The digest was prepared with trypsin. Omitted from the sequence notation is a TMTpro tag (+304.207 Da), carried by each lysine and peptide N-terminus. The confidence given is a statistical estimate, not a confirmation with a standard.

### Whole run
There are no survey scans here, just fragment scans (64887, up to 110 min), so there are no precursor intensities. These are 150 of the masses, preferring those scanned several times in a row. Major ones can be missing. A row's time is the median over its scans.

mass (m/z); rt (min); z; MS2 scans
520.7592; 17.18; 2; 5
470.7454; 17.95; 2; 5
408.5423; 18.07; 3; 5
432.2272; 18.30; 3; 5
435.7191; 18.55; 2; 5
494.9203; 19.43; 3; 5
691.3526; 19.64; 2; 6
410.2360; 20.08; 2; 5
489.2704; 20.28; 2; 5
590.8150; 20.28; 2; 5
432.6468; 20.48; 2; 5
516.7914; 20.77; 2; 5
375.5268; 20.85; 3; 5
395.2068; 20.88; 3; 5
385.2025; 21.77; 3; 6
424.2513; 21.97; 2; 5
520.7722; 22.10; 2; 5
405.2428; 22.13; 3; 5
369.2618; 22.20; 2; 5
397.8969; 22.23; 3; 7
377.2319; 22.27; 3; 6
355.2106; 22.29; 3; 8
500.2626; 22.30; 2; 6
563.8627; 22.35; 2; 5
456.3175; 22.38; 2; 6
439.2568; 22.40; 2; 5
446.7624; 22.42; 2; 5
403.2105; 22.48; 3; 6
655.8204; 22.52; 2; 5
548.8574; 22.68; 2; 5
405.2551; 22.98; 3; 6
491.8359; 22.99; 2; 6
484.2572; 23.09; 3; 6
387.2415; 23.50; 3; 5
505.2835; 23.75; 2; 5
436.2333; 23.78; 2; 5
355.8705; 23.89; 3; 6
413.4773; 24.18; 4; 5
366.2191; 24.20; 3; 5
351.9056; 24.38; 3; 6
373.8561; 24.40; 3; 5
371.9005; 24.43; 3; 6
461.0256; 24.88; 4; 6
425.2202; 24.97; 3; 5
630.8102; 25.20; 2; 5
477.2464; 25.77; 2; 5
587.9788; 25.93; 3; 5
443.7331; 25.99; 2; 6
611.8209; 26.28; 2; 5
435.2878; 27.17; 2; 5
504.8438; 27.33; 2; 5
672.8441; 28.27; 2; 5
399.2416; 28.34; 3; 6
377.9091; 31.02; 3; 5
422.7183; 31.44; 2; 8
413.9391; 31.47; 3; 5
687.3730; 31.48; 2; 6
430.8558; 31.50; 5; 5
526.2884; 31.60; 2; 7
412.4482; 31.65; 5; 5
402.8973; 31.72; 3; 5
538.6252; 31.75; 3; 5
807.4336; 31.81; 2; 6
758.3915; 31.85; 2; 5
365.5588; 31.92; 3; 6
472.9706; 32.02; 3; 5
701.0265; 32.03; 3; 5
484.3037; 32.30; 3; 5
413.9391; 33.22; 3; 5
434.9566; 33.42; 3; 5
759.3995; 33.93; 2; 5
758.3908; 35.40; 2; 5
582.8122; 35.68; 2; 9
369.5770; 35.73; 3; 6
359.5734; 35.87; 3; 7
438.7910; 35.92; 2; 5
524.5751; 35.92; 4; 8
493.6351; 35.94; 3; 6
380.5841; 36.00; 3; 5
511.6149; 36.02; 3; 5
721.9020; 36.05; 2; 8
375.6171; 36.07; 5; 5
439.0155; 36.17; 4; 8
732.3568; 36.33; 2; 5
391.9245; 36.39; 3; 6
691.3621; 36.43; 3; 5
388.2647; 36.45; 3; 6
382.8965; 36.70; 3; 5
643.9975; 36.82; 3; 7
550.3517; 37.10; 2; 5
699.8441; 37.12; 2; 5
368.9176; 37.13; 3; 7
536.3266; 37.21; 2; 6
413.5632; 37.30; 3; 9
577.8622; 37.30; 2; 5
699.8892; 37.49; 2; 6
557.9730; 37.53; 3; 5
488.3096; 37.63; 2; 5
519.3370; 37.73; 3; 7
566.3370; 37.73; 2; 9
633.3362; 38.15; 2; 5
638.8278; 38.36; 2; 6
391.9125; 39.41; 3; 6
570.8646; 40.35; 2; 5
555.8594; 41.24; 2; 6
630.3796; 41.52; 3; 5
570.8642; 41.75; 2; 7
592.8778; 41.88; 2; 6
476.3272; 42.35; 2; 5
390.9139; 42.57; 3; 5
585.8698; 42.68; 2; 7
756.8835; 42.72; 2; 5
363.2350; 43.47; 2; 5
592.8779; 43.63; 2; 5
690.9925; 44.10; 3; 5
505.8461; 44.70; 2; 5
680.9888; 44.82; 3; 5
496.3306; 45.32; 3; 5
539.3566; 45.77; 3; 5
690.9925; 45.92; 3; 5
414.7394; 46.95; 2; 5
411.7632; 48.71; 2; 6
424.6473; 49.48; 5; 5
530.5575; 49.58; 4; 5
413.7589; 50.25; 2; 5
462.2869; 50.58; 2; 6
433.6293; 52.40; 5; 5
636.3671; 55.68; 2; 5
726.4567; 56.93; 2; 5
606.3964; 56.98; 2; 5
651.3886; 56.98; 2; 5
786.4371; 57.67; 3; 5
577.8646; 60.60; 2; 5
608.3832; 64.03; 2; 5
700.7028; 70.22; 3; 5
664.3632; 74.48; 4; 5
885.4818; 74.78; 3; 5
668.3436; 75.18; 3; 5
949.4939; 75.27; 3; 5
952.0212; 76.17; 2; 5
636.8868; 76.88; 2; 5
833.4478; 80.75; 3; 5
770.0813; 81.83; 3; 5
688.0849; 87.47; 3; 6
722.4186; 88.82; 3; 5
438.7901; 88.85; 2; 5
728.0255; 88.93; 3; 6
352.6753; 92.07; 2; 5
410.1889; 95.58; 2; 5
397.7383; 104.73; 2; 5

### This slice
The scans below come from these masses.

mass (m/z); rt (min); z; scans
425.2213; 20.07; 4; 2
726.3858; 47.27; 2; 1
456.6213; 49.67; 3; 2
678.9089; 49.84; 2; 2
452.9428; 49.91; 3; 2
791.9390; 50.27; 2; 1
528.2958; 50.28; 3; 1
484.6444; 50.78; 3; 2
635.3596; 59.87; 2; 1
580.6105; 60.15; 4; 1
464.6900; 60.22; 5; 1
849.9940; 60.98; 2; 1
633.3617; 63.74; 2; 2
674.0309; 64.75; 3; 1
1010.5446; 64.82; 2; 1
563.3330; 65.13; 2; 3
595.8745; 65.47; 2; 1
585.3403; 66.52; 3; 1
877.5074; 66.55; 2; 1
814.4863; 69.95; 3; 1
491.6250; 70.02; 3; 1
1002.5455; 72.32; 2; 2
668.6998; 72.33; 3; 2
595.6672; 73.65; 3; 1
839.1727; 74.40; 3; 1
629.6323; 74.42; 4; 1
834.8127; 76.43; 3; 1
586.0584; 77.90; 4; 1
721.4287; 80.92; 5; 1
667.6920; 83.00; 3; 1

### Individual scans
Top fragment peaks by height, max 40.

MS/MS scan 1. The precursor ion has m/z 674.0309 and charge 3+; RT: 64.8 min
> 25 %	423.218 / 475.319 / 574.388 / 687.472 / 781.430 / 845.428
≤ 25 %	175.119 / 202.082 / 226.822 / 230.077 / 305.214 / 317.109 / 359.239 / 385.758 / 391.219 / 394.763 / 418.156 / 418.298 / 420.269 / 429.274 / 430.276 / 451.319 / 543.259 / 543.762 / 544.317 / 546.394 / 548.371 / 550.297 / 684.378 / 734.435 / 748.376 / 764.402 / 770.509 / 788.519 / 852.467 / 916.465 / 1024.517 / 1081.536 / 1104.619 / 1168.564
ID: IGVLTSGGDAPGM(ox)NAAIR
Probability: 99%
Other contenders: nothing close
Matched peaks: {"b(3)": 574.39, "y(8)-CH4SO": 781.43, "b(4)": 687.47, "y(8)": 845.43, "y(8)(2+)": 423.22, "b(2)": 475.32, "b(1)": 418.30, "y(7)-CH4SO": 684.38, "b(5)": 788.52, "y(8)-CH4SO(2+)": 391.22, "a(3)": 546.39, "SGGD internal": 317.11, "y(7)": 748.38, "y(9)-CH4SO": 852.47, "y(5)": 544.32, "b(9)": 1104.62, "b(5)-H2O": 770.51, "y(1)": 175.12, "y(12)-CH4SO": 1081.54, "y(3)": 359.24, "cleaved tag": 305.21, "y(9)": 916.47, "y(13)-CH4SO": 1168.56, "GGD internal": 230.08, "y(4)": 430.28, "SGG internal": 202.08, "y(11)-CH4SO": 1024.52}

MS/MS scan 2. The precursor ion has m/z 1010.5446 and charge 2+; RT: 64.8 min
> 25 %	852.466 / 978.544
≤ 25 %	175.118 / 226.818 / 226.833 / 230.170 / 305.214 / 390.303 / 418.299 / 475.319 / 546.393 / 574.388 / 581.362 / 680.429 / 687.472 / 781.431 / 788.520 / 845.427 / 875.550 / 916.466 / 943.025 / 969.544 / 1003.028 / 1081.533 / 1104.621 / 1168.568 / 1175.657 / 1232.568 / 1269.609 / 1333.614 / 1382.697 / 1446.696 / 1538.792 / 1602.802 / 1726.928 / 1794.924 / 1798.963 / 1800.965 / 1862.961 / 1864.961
Same neutral mass as scan 1, in a different charge state and at about the same time. The peaks in common include that scan's b(2), b(3), b(4), b(5), b(9), y(1), y(8) and y(9).
ID: IGVLTSGGDAPGM(ox)NAAIR
Probability: 99%
Other contenders: nothing close
Matched peaks: {"prec-CH4SO(2+)": 978.54, "y(9)-CH4SO": 852.47, "b(1)": 418.30, "b(3)": 574.39, "b(9)": 1104.62, "y(17)-CH4SO": 1538.79, "y(9)": 916.47, "b(4)": 687.47, "b(2)": 475.32, "a(1)": 390.30, "b(10)": 1175.66, "y(15)-CH4SO": 1382.70, "y(14)-CH4SO": 1269.61, "y(8)-CH4SO": 781.43, "b(5)": 788.52, "y(13)-CH4SO": 1168.57, "a(3)": 546.39, "cleaved tag": 305.21, "y(17)": 1602.80, "y(12)-CH4SO": 1081.53, "y(1)": 175.12, "y(14)": 1333.61, "y(8)": 845.43, "y(13)": 1232.57, "y(15)": 1446.70, "b(6)": 875.55}

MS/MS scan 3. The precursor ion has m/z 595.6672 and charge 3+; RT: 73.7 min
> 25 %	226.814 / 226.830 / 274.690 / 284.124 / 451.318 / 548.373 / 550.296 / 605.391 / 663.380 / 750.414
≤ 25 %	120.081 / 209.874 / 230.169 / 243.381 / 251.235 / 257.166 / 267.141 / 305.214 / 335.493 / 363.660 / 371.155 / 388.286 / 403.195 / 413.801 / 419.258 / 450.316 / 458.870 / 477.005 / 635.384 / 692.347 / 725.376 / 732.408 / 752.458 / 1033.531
ID: NMLSPADFGPK
Probability: 99%
Other contenders: nothing close
Matched peaks: {"b(4)": 750.41, "y(2)": 548.37, "y(1)": 451.32, "PAD internal": 284.12, "b(3)": 663.38, "b(2)": 550.30, "y(2)(2+)": 274.69, "y(3)": 605.39, "F immonium": 120.08, "b(1)": 419.26, "b(4)-H2O": 732.41, "b(7)": 1033.53, "cleaved tag": 305.21, "y(4)": 752.46, "a(3)": 635.38, "SPAD internal": 371.16}

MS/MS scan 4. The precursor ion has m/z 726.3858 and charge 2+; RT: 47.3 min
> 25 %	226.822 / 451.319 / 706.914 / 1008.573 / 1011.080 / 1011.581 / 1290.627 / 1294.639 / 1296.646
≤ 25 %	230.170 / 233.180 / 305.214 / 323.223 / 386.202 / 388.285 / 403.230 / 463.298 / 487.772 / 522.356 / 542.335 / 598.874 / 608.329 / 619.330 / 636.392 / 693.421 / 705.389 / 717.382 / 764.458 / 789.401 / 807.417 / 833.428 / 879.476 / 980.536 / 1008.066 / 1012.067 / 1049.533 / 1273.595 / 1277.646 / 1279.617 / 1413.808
ID: GAGETSIELDR
Probability: 90%
Other contenders: nothing close
Matched peaks: {"y(3)": 403.23, "y(3)-NH3": 386.20, "b(6)": 807.42, "prec-H2O(2+)": 717.38, "b(10)": 1277.65, "cleaved tag": 305.21, "b(8)": 1049.53, "y(7)": 833.43, "b(4)": 619.33, "b(6)-H2O": 789.40}
Looks chimeric with: SKTASLTDAGNAK, 3+, precursor 726.10. Ions: y(1) 451.32, y(2) 522.36, y(3) 636.39, y(4) 693.42, y(5) 764.46, y(6) 879.48

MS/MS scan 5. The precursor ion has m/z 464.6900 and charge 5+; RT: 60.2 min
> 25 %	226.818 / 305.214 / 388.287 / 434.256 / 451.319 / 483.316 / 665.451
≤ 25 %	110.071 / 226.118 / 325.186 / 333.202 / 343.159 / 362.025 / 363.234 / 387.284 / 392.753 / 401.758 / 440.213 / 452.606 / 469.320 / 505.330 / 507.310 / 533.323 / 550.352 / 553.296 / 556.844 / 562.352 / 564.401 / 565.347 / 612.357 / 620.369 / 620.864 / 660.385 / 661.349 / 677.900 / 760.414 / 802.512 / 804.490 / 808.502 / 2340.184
ID: EVKPQVDIHTLK
Probability: 99%
Other contenders: nothing close
Matched peaks: {"b(3)(2+)": 483.32, "b(1)": 434.26, "cleaved tag": 305.21, "y(1)": 451.32, "y(3)": 665.45, "b(2)": 533.32, "y(2)": 564.40, "PQVD internal": 440.21, "y(9)(2+)": 677.90, "y(4)": 802.51, "H immonium": 110.07, "PQ internal": 226.12, "y(4)-H2O(2+)": 392.75, "y(4)(2+)": 401.76, "y(7)(2+)": 565.35, "y(8)-NH3(2+)": 620.86, "PQVDI internal": 553.30, "y(8)-H2O(2+)": 620.37, "a(2)": 505.33, "PQV internal": 325.19, "QVD internal": 343.16}

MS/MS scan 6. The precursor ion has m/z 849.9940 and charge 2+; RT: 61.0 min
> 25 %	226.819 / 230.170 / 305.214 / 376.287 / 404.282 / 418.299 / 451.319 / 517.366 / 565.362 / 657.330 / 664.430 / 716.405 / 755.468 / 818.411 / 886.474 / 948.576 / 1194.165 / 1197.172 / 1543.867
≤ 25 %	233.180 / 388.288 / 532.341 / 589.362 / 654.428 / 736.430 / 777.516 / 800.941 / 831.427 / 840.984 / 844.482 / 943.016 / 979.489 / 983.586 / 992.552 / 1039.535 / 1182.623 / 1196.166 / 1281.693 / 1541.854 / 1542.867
ID: LVHTLN(deam)GSGLAVGR
Probability: 85%
Other contenders: nothing close
Matched peaks: {"y(8)": 716.41, "cleaved tag": 305.21, "b(1)": 418.30, "b(2)": 517.37, "b(4)": 755.47, "y(9)": 831.43, "y(12)": 1182.62, "b(6)": 983.59, "y(13)": 1281.69, "b(3)": 654.43, "prec-H2O(2+)": 840.98}

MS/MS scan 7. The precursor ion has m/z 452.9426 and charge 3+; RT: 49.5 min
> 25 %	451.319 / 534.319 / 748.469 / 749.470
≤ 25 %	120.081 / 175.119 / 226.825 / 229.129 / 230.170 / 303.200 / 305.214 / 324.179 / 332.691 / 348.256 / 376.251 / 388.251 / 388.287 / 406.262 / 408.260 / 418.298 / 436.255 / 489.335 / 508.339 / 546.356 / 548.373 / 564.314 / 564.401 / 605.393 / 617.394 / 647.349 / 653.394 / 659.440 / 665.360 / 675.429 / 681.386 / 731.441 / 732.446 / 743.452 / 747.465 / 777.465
ID: TQFAPGK
Probability: 98%
Other contenders: nothing close
Matched peaks: {"y(1)": 451.32, "b(2)": 534.32, "F immonium": 120.08, "y(3)": 605.39, "cleaved tag": 305.21, "y(2)": 508.34, "y(3)(2+)": 303.20, "b(3)": 681.39, "b(1)": 406.26, "a(3)": 653.39}

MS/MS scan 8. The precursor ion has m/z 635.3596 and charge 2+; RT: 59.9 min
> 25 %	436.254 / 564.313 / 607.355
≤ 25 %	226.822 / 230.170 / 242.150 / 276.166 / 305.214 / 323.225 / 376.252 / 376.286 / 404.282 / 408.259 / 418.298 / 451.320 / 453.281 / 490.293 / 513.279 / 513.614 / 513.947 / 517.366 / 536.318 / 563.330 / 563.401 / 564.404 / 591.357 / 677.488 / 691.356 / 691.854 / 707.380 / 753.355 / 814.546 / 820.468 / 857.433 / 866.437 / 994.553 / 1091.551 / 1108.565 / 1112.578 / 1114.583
ID: VITW(kyn)GETR
Probability: 35%
Other contenders: nothing close
Matched peaks: {"cleaved tag": 305.21, "y(2)": 276.17, "b(1)": 404.28, "y(7)": 866.44, "b(2)": 517.37, "a(1)": 376.29, "b(6)": 994.55, "y(6)": 753.36}

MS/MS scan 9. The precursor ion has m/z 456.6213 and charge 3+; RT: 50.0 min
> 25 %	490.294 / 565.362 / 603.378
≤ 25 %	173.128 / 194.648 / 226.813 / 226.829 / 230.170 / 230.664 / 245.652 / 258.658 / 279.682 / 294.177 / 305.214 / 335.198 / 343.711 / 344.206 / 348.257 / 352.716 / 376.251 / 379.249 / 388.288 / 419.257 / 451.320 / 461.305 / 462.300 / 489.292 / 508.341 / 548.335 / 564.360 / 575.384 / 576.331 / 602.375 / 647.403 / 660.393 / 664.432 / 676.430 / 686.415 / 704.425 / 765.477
ID: ANITVNK
Probability: 99%
Other contenders: nothing close
Matched peaks: {"b(2)": 490.29, "y(2)": 565.36, "b(3)": 603.38, "b(4)-H2O": 686.42, "y(1)": 451.32, "y(3)": 664.43, "b(1)": 376.25, "b(4)": 704.43, "a(3)": 575.38, "cleaved tag": 305.21, "y(2)-NH3": 548.34, "a(2)": 462.30, "y(4)": 765.48, "y(3)-NH3": 647.40, "a(1)": 348.26, "a(4)": 676.43}

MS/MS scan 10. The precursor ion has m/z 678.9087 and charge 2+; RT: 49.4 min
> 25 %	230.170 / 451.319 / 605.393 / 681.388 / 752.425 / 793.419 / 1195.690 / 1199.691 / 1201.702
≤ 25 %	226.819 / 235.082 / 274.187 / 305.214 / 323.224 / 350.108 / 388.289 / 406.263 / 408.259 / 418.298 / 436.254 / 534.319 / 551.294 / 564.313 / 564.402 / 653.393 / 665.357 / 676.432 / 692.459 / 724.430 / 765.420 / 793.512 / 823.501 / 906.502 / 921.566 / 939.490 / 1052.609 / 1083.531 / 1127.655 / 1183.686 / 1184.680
The same neutral mass as scan 7, at another charge and at about the same time. The peaks in common include scan 7's b(1), b(2), b(3), y(1) and y(3).
ID: TQFAPGK
Probability: 99%
Other contenders: nothing close
Matched peaks: {"y(3)": 605.39, "b(4)": 752.43, "y(1)": 451.32, "b(3)": 681.39, "y(4)": 676.43, "b(2)": 534.32, "b(6)": 906.50, "cleaved tag": 305.21, "b(1)": 406.26, "a(3)": 653.39, "a(4)": 724.43, "y(5)": 823.50}

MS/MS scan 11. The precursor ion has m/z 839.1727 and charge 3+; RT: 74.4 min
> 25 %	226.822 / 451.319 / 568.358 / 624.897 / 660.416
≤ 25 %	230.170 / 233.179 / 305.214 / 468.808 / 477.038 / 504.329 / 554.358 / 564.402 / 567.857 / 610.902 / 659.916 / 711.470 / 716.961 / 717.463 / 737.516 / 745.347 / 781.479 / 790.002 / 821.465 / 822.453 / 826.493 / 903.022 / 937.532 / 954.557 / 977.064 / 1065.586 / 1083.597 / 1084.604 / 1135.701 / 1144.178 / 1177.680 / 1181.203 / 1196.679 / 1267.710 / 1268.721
ID: KAQAQIALEQDFIK
Probability: 99%
Other contenders: nothing close
Matched peaks: {"b(7)(2+)": 660.42, "b(6)(2+)": 624.90, "y(1)": 451.32, "b(5)(2+)": 568.36, "y(3)": 711.47, "b(9)(2+)": 781.48, "y(2)": 564.40, "y(5)": 954.56, "y(4)": 826.49, "b(8)(2+)+i": 717.46, "b(3)(2+)": 468.81, "y(6)+i": 1084.60, "b(4)(2+)": 504.33, "y(8)+i": 1268.72, "cleaved tag": 305.21, "y(6)": 1083.60, "b(11)(2+)": 903.02, "b(8)(2+)": 716.96, "y(8)": 1267.71, "b(1)": 737.52, "y(7)": 1196.68, "y(5)-NH3": 937.53, "y(6)-H2O": 1065.59, "b(5)": 1135.70}

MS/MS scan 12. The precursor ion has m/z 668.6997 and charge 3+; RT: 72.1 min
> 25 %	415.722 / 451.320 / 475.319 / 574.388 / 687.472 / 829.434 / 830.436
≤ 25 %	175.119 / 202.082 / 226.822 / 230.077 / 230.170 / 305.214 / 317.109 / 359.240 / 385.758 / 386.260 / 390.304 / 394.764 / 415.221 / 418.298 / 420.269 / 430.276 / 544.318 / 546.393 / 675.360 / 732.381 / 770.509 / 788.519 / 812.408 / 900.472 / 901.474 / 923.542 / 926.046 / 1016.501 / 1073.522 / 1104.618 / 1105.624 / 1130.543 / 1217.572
Against scan 1, this peptide measures about 15.99 Da lighter. Recurring here: that scan's b(3), b(4), b(5), b(9), y(1), y(3), y(4) and y(5). Moved by the same mass, divided by the ion's charge: scan 1's y(7) to 732.38, y(8) to 829.43, y(8)(2+) to 415.22, y(9) to 900.47.
ID: IGVLTSGGDAPGMNAAIR
Probability: 99%
Other contenders: nothing close
Matched peaks: {"b(3)": 574.39, "y(8)+i": 830.44, "y(8)": 829.43, "b(4)": 687.47, "b(2)": 475.32, "y(7)": 732.38, "b(1)": 418.30, "y(8)(2+)": 415.22, "a(3)": 546.39, "b(5)": 788.52, "y(9)": 900.47, "SGGD internal": 317.11, "y(5)": 544.32, "y(1)": 175.12, "y(6)": 675.36, "cleaved tag": 305.21, "GGD internal": 230.08, "b(5)-H2O": 770.51, "b(9)": 1104.62, "y(4)": 430.28, "a(1)": 390.30, "y(3)": 359.24, "y(8)-NH3": 812.41, "SGG internal": 202.08}

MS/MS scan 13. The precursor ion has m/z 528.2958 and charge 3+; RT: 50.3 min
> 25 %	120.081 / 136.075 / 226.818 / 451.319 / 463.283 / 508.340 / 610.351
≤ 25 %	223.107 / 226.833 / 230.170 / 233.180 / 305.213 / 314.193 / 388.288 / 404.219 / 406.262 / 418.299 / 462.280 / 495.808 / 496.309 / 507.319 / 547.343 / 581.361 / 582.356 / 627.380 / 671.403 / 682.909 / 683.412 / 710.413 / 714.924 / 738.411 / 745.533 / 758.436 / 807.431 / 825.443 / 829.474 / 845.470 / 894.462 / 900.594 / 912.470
ID: TGFQSSYGK
Probability: 99%
Other contenders: nothing close
Matched peaks: {"y(2)": 508.34, "b(2)": 463.28, "b(3)": 610.35, "Y immonium": 136.08, "y(1)": 451.32, "F immonium": 120.08, "y(3)": 671.40, "a(3)": 582.36, "b(4)": 738.41, "b(6)-H2O": 894.46, "cleaved tag": 305.21, "y(5)": 845.47, "y(4)": 758.44, "b(5)-H2O": 807.43, "b(1)": 406.26, "b(6)": 912.47, "b(5)": 825.44, "a(4)": 710.41}

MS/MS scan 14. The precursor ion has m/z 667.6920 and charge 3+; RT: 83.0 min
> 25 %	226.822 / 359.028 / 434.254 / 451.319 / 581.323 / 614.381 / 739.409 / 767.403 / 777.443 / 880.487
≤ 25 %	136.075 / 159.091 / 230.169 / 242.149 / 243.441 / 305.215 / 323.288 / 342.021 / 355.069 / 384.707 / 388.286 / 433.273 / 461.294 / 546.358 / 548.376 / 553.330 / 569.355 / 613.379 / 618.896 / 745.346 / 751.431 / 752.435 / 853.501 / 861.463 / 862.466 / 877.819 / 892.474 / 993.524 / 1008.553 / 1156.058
ID: EFWLQTDYYK
Probability: 99%
Other contenders: nothing close
Matched peaks: {"b(3)": 767.40, "y(1)": 451.32, "b(2)": 581.32, "y(2)": 614.38, "b(4)": 880.49, "a(3)": 739.41, "b(1)": 434.25, "y(3)": 777.44, "Y immonium": 136.08, "W immonium": 159.09, "b(4)-H2O": 862.47, "cleaved tag": 305.22, "y(5)": 993.52, "y(4)": 892.47, "a(2)": 553.33, "b(5)": 1008.55, "LQ internal": 242.15}

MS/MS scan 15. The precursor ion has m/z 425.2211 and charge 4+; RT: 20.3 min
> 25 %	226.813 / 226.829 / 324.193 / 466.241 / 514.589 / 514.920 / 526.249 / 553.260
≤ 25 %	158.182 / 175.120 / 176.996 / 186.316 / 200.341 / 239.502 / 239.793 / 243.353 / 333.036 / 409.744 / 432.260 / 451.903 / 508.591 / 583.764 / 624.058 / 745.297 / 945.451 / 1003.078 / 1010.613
ID: unassigned

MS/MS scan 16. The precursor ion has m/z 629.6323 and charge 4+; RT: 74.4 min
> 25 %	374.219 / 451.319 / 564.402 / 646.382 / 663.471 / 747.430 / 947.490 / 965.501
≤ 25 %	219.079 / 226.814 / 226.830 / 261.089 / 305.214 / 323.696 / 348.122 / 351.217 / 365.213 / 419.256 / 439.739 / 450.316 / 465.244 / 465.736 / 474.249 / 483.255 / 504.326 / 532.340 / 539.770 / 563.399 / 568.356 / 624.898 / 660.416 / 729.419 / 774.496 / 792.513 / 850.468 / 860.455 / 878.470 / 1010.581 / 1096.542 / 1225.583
Same neutral mass as scan 11, at another charge and at about the same time. The peaks in common include scan 11's b(4)(2+), b(5)(2+), b(6)(2+), b(7)(2+), y(1) and y(2).
ID: KAQAQIALEQDFIK
Probability: 90%
Other contenders: nothing close
Matched peaks: {"y(1)": 451.32, "y(2)": 564.40, "b(5)(2+)": 568.36, "b(7)(2+)": 660.42, "b(6)(2+)": 624.90, "b(4)(2+)": 504.33, "cleaved tag": 305.21}
Looks chimeric with: NLNTMSMEVIK, 3+, precursor 630.02. Ions: b(2) 532.34, b(3) 646.38, y(3) 663.47, b(4) 747.43, y(4) 792.51, b(5) 878.47, b(6) 965.50, y(6) 1010.58, b(7) 1096.54, b(8) 1225.58

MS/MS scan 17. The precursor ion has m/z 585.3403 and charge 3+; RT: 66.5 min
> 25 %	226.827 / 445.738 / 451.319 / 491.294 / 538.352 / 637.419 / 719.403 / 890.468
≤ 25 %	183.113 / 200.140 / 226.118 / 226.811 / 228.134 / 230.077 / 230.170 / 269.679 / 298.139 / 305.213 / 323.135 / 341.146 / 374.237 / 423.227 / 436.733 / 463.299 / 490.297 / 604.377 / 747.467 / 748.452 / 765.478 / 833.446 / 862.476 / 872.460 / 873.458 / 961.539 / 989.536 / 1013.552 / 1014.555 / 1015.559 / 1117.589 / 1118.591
ID: WIDNGVQVSK
Probability: 99%
Other contenders: nothing close
Matched peaks: {"y(2)": 538.35, "b(5)": 890.47, "y(1)": 451.32, "y(3)": 637.42, "b(1)": 491.29, "b(3)": 719.40, "y(4)": 765.48, "b(2)": 604.38, "b(6)": 989.54, "y(4)-NH3": 748.45, "y(4)-H2O(2+)": 374.24, "b(4)": 833.45, "a(1)": 463.30, "cleaved tag": 305.21, "a(6)": 961.54, "VQ-CO internal": 200.14, "VQ internal": 228.13, "y(2)(2+)": 269.68, "b(5)-H2O+i": 873.46, "y(4)-H2O": 747.47, "b(5)-H2O": 872.46, "b(7)+i": 1118.59, "DN internal": 230.08, "a(5)": 862.48, "b(7)": 1117.59}

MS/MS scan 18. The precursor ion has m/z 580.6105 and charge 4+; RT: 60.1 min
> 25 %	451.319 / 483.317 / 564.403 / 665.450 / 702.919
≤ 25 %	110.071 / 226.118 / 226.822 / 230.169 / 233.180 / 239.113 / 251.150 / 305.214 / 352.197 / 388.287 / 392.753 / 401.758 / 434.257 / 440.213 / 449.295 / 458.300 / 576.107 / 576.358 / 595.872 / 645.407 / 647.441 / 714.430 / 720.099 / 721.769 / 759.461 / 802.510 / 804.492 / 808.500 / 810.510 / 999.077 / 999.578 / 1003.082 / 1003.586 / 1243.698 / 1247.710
Same neutral mass as scan 5, in a different charge state and at about the same time. The peaks in common include that scan's b(1), b(3)(2+), y(1), y(2), y(3), y(4) and y(4)(2+).
ID: EVKPQVDIHTLK
Probability: 99%
Other contenders: nothing close
Matched peaks: {"b(7)(2+)": 702.92, "y(3)": 665.45, "b(3)(2+)": 483.32, "y(2)": 564.40, "y(1)": 451.32, "H immonium": 110.07, "b(8)(2+)": 759.46, "y(4)-H2O(2+)": 392.75, "b(5)(2+)": 595.87, "prec-NH3(4+)": 576.36, "y(4)(2+)": 401.76, "IH internal": 251.15, "PQVD internal": 440.21, "y(5)-H2O(2+)": 449.30, "prec-H2O(4+)": 576.11, "y(4)": 802.51, "b(6)(2+)": 645.41, "b(1)": 434.26, "y(3)-H2O": 647.44, "cleaved tag": 305.21, "y(5)(2+)": 458.30, "HT internal": 239.11, "PQ internal": 226.12, "IHT internal": 352.20}

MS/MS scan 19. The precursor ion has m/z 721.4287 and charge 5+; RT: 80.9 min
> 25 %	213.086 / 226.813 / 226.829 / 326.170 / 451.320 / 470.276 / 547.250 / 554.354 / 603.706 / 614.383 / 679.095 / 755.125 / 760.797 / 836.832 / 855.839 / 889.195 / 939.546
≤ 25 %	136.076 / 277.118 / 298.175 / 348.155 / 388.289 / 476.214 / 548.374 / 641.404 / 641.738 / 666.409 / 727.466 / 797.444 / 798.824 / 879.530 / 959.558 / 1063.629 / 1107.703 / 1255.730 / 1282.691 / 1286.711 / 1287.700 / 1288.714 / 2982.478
ID: EAGLKPGKDILTGSIDGVPDIYK
Probability: 99%
Other contenders: nothing close
Matched peaks: {"y(2)": 614.38, "y(1)": 451.32, "b(17)(3+)": 855.84, "y(5)(2+)": 470.28, "PD internal": 213.09, "b(5)(2+)": 554.35, "y(5)": 939.55, "b(14)(3+)": 760.80, "b(16)(3+)": 836.83, "PDI internal": 326.17, "b(11)(3+)": 679.10, "b(9)(3+)": 603.71, "y(3)": 727.47, "b(10)(3+)+i": 641.74, "b(10)(3+)": 641.40, "b(5)": 1107.70, "b(20)(3+)": 959.56, "Y immonium": 136.08}

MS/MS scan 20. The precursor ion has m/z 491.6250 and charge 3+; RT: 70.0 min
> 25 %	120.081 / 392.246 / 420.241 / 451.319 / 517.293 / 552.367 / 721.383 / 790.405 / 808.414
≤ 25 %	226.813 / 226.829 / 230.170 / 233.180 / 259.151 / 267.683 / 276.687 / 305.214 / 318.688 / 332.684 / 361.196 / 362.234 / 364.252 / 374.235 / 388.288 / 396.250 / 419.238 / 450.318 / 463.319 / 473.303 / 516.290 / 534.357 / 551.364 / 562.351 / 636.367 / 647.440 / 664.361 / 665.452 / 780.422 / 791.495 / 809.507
ID: DPFGSLTK
Probability: 99%
Other contenders: nothing close
Matched peaks: {"y(2)": 552.37, "b(1)": 420.24, "b(2)": 517.29, "a(1)": 392.25, "y(1)": 451.32, "b(5)-H2O": 790.41, "F immonium": 120.08, "b(4)": 721.38, "b(5)": 808.41, "b(3)": 664.36, "cleaved tag": 305.21, "a(3)": 636.37, "a(5)": 780.42, "y(3)": 665.45, "y(5)-H2O": 791.50, "y(2)-H2O": 534.36, "y(2)(2+)": 276.69, "y(3)-H2O": 647.44, "y(5)": 809.51, "y(5)-H2O(2+)": 396.25, "y(2)-H2O(2+)": 267.68}

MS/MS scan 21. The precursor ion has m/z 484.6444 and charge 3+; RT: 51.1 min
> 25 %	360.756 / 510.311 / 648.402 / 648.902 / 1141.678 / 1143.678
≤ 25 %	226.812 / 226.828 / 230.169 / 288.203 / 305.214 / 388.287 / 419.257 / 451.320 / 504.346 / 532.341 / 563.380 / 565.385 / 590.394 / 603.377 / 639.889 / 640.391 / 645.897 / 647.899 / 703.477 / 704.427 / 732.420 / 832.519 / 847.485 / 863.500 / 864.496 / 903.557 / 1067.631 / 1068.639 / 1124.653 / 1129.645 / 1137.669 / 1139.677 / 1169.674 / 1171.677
ID: NIAELRK
Probability: 95%
Other contenders: nothing close
Matched peaks: {"y(3)(2+)": 360.76, "b(4)": 732.42, "b(1)": 419.26, "y(1)": 451.32, "b(3)": 603.38, "cleaved tag": 305.21, "b(2)": 532.34, "y(2)-NH3": 590.39, "y(3)-NH3": 703.48, "a(2)": 504.35, "a(4)": 704.43, "y(4)-NH3": 832.52, "y(5)-NH3": 903.56}

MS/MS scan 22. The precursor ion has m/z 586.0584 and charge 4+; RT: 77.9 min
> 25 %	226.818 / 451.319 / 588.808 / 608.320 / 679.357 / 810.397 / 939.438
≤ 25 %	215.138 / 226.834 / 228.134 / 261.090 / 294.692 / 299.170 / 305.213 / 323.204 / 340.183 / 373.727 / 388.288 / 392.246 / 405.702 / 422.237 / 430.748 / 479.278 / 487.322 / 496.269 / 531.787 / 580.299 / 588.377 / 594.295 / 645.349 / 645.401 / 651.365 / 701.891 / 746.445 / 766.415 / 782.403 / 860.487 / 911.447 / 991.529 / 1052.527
ID: SSEAMELLNAMNTGHK
Probability: 99%
Other contenders: nothing close
Matched peaks: {"b(4)": 679.36, "b(3)": 608.32, "b(6)": 939.44, "y(1)": 451.32, "b(5)": 810.40, "y(8)(2+)": 588.81, "y(3)": 645.40, "y(9)(2+)": 645.35, "y(2)": 588.38, "y(6)(2+)": 496.27, "y(7)(2+)": 531.79, "y(4)": 746.45, "y(5)": 860.49, "a(4)": 651.37, "y(2)(2+)": 294.69, "y(5)(2+)": 430.75, "ME internal": 261.09, "y(10)(2+)": 701.89, "y(8)-NH3(2+)": 580.30, "cleaved tag": 305.21, "b(1)": 392.25, "LN internal": 228.13, "y(4)(2+)": 373.73, "LNA internal": 299.17, "b(2)": 479.28, "y(3)(2+)": 323.20, "y(5)-NH3(2+)": 422.24, "b(7)": 1052.53, "a(5)": 782.40, "y(11)(2+)": 766.42, "y(6)": 991.53, "a(6)": 911.45}

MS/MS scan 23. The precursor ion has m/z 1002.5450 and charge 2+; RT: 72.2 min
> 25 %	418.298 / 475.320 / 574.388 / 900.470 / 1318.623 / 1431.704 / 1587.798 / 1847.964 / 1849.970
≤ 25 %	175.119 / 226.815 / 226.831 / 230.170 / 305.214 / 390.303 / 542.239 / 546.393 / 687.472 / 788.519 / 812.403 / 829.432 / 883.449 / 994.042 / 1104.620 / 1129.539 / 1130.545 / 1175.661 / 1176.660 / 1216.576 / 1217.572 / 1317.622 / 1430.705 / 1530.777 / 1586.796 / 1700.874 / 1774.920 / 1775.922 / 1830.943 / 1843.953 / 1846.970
Same neutral mass as scan 12, at another charge and at about the same time. Recurring here: that scan's b(2), b(3), b(4), b(5), b(9), y(1), y(8) and y(9).
ID: IGVLTSGGDAPGMNAAIR
Probability: 99%
Other contenders: nothing close
Matched peaks: {"y(9)": 900.47, "b(1)": 418.30, "b(3)": 574.39, "b(2)": 475.32, "y(14)+i": 1318.62, "b(4)": 687.47, "b(9)": 1104.62, "a(1)": 390.30, "y(14)": 1317.62, "y(17)": 1586.80, "y(13)+i": 1217.57, "prec-NH3(2+)": 994.04, "y(8)": 829.43, "y(15)": 1430.71, "b(5)": 788.52, "cleaved tag": 305.21, "y(1)": 175.12, "b(10)+i": 1176.66, "a(3)": 546.39, "y(13)": 1216.58, "b(10)": 1175.66, "y(12)+i": 1130.55, "y(12)": 1129.54, "y(8)-NH3": 812.40, "PGMNAA internal": 542.24, "y(9)-NH3": 883.45}

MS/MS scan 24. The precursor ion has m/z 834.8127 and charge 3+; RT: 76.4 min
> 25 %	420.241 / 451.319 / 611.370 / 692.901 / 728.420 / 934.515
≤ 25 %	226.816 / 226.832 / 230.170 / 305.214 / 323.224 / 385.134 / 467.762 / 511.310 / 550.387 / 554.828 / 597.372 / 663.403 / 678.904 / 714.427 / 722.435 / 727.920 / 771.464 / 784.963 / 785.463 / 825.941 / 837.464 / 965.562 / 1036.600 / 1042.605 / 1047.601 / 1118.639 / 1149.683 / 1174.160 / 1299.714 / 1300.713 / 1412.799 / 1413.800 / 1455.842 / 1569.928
ID: AQTTDIIAPT(-h2o)AGIEFHVK
Probability: 20%
Other contenders: AQTTDIIAPTAGIE(-h2o)FHVK, 15%
The site of the modification is ambiguous.
Matched peaks for the leading candidate: {"y(11)(2+)": 728.42, "b(6)": 934.52, "y(10)(2+)": 692.90, "y(1)": 451.32, "y(2)": 550.39, "y(12)(2+)+i": 785.46, "y(12)(2+)": 784.96, "y(11)": 1455.84, "b(7)": 1047.60, "cleaved tag": 305.21, "b(8)": 1118.64}

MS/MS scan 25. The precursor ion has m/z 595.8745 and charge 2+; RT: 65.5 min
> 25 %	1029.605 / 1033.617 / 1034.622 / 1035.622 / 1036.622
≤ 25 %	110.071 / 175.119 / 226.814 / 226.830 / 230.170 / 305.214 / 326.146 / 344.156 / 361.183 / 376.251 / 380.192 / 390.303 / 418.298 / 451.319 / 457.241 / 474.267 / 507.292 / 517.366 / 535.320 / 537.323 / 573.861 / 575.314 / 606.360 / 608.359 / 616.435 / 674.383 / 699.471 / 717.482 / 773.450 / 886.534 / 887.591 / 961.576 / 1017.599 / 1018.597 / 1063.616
ID: IVVTLGER
Probability: 99%
Other contenders: nothing close
Matched peaks: {"b(1)": 418.30, "y(1)": 175.12, "y(7)": 773.45, "b(3)": 616.44, "b(4)": 717.48, "b(2)": 517.37, "y(3)-NH3": 344.16, "a(1)": 390.30, "b(4)-H2O": 699.47, "y(6)": 674.38, "cleaved tag": 305.21, "y(5)": 575.31, "y(4)-NH3": 457.24, "y(4)": 474.27, "y(3)": 361.18, "b(6)": 887.59}

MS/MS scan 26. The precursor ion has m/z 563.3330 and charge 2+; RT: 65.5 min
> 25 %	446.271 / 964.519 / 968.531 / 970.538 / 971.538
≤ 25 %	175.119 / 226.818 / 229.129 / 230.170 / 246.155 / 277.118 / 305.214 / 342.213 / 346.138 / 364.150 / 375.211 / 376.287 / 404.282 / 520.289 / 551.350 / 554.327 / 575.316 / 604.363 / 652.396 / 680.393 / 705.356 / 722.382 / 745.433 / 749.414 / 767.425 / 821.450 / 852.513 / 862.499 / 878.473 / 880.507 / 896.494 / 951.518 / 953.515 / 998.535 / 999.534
ID: VFESLAR
Probability: 99%
Other contenders: nothing close
Matched peaks: {"y(4)": 446.27, "b(4)": 767.43, "y(1)": 175.12, "b(3)": 680.39, "b(1)": 404.28, "y(6)": 722.38, "b(4)-H2O": 749.41, "b(5)": 880.51, "b(2)": 551.35, "y(2)-NH3": 229.13, "a(1)": 376.29, "FES internal": 364.15, "FES-H2O internal": 346.14, "prec-H2O(2+)": 554.33, "b(5)-H2O": 862.50, "a(5)": 852.51, "cleaved tag": 305.21, "y(5)": 575.32, "a(3)": 652.40, "y(6)-NH3": 705.36, "y(2)": 246.16, "y(3)-NH3": 342.21}

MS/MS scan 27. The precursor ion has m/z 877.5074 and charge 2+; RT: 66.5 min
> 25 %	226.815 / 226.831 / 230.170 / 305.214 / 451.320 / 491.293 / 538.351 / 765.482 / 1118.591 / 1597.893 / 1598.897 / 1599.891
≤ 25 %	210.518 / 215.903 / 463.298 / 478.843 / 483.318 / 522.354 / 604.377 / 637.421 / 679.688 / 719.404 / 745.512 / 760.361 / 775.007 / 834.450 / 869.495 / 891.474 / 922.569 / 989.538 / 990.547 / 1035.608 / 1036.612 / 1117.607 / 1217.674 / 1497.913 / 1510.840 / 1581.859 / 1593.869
Same neutral mass as scan 17, in a different charge state and at about the same time. Shared peaks include scan 17's b(2), b(3), b(6), b(7), y(1), y(2), y(3) and y(4).
ID: WIDNGVQVSK
Probability: 99%
Other contenders: nothing close
Matched peaks: {"y(2)": 538.35, "y(1)": 451.32, "b(1)": 491.29, "y(4)": 765.48, "cleaved tag": 305.21, "b(3)": 719.40, "y(7)+i": 1036.61, "a(1)": 463.30, "y(3)": 637.42, "b(2)": 604.38, "y(7)": 1035.61, "b(6)+i": 990.55, "b(7)": 1117.61, "b(6)": 989.54}

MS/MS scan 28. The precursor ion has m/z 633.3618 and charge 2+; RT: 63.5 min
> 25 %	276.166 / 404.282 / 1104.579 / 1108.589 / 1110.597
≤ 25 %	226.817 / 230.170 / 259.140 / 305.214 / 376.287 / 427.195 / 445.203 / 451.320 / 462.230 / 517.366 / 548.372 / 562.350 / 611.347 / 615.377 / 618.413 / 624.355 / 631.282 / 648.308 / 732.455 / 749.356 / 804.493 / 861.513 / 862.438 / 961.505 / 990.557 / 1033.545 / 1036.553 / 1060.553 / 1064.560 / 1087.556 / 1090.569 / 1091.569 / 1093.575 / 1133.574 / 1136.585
ID: VITWGETR
Probability: 99%
Other contenders: nothing close
Matched peaks: {"y(2)": 276.17, "b(1)": 404.28, "b(3)": 618.41, "b(2)": 517.37, "y(7)": 862.44, "b(6)": 990.56, "a(1)": 376.29, "cleaved tag": 305.21, "b(5)": 861.51, "y(6)": 749.36, "y(2)-NH3": 259.14, "y(5)": 648.31, "y(5)-NH3": 631.28, "y(4)-NH3": 445.20, "y(4)": 462.23, "prec-H2O(2+)": 624.36, "b(4)": 804.49}

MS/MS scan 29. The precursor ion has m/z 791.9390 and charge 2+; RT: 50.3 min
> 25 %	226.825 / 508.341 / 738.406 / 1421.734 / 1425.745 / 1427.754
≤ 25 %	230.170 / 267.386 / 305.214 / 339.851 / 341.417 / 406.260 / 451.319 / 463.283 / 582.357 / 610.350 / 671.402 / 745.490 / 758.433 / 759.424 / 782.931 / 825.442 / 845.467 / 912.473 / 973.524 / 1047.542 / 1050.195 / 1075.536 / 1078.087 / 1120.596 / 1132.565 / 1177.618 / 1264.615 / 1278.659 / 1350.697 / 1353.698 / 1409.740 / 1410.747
The same neutral mass as scan 13, in a different charge state and at about the same time. Shared peaks include that scan's b(4), b(5), b(6), y(1), y(2), y(3), y(4) and y(5).
ID: TGFQSSYGK
Probability: 99%
Other contenders: nothing close
Matched peaks: {"y(2)": 508.34, "b(4)": 738.41, "y(5)": 845.47, "prec-H2O(2+)": 782.93, "y(3)": 671.40, "y(8)": 1177.62, "b(5)": 825.44, "cleaved tag": 305.21, "y(4)": 758.43, "b(6)": 912.47, "b(1)": 406.26, "y(1)": 451.32, "b(3)": 610.35, "b(7)": 1075.54, "b(2)": 463.28, "a(3)": 582.36, "y(6)": 973.52, "y(7)": 1120.60, "a(7)": 1047.54, "b(8)": 1132.57}

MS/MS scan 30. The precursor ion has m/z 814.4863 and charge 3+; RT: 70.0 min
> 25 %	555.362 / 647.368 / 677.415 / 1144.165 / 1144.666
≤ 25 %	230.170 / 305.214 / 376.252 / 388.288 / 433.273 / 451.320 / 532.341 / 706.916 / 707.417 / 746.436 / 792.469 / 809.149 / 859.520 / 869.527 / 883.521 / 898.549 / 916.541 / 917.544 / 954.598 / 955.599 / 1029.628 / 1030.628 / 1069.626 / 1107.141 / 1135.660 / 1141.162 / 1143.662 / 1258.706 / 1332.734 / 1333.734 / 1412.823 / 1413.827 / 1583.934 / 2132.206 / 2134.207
ID: AGVDVLGISTDKPEK
Probability: 99%
Other contenders: nothing close
Matched peaks: {"y(3)": 677.42, "b(4)": 647.37, "y(4)(2+)": 555.36, "b(5)": 746.44, "y(1)": 451.32, "b(1)": 376.25, "cleaved tag": 305.21, "b(7)+i": 917.54, "b(7)": 916.54, "b(6)": 859.52, "b(11)+i": 1333.73, "b(3)": 532.34, "y(7)(2+)+i": 707.42, "b(8)+i": 1030.63, "b(8)": 1029.63, "b(11)": 1332.73, "y(7)+i": 1413.83, "y(7)": 1412.82, "b(2)": 433.27, "y(7)(2+)": 706.92}

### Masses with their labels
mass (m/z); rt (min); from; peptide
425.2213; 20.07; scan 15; not assigned
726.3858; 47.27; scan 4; GAGETSIELDR
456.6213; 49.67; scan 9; ANITVNK
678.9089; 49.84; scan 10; TQFAPGK
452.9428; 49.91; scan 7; TQFAPGK
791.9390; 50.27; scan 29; TGFQSSYGK
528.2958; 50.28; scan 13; TGFQSSYGK
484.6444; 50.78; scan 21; NIAELRK
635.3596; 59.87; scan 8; VITW(kyn)GETR (only a guess)
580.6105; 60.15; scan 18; EVKPQVDIHTLK
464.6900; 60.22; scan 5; EVKPQVDIHTLK
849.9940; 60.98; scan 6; LVHTLN(deam)GSGLAVGR
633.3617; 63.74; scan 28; VITWGETR
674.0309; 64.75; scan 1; IGVLTSGGDAPGM(ox)NAAIR
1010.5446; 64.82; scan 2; IGVLTSGGDAPGM(ox)NAAIR
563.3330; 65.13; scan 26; VFESLAR
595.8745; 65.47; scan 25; IVVTLGER
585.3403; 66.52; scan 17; WIDNGVQVSK
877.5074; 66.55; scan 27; WIDNGVQVSK
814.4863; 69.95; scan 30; AGVDVLGISTDKPEK
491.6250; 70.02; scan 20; DPFGSLTK
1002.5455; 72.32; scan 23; IGVLTSGGDAPGMNAAIR
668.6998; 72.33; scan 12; IGVLTSGGDAPGMNAAIR
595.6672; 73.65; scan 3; NMLSPADFGPK
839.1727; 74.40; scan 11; KAQAQIALEQDFIK
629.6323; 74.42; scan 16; KAQAQIALEQDFIK
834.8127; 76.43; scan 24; AQTTDIIAPT(-h2o)AGIEFHVK (only a guess)
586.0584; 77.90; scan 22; SSEAMELLNAMNTGHK
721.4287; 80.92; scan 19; EAGLKPGKDILTGSIDGVPDIYK
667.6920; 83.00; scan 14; EFWLQTDYYK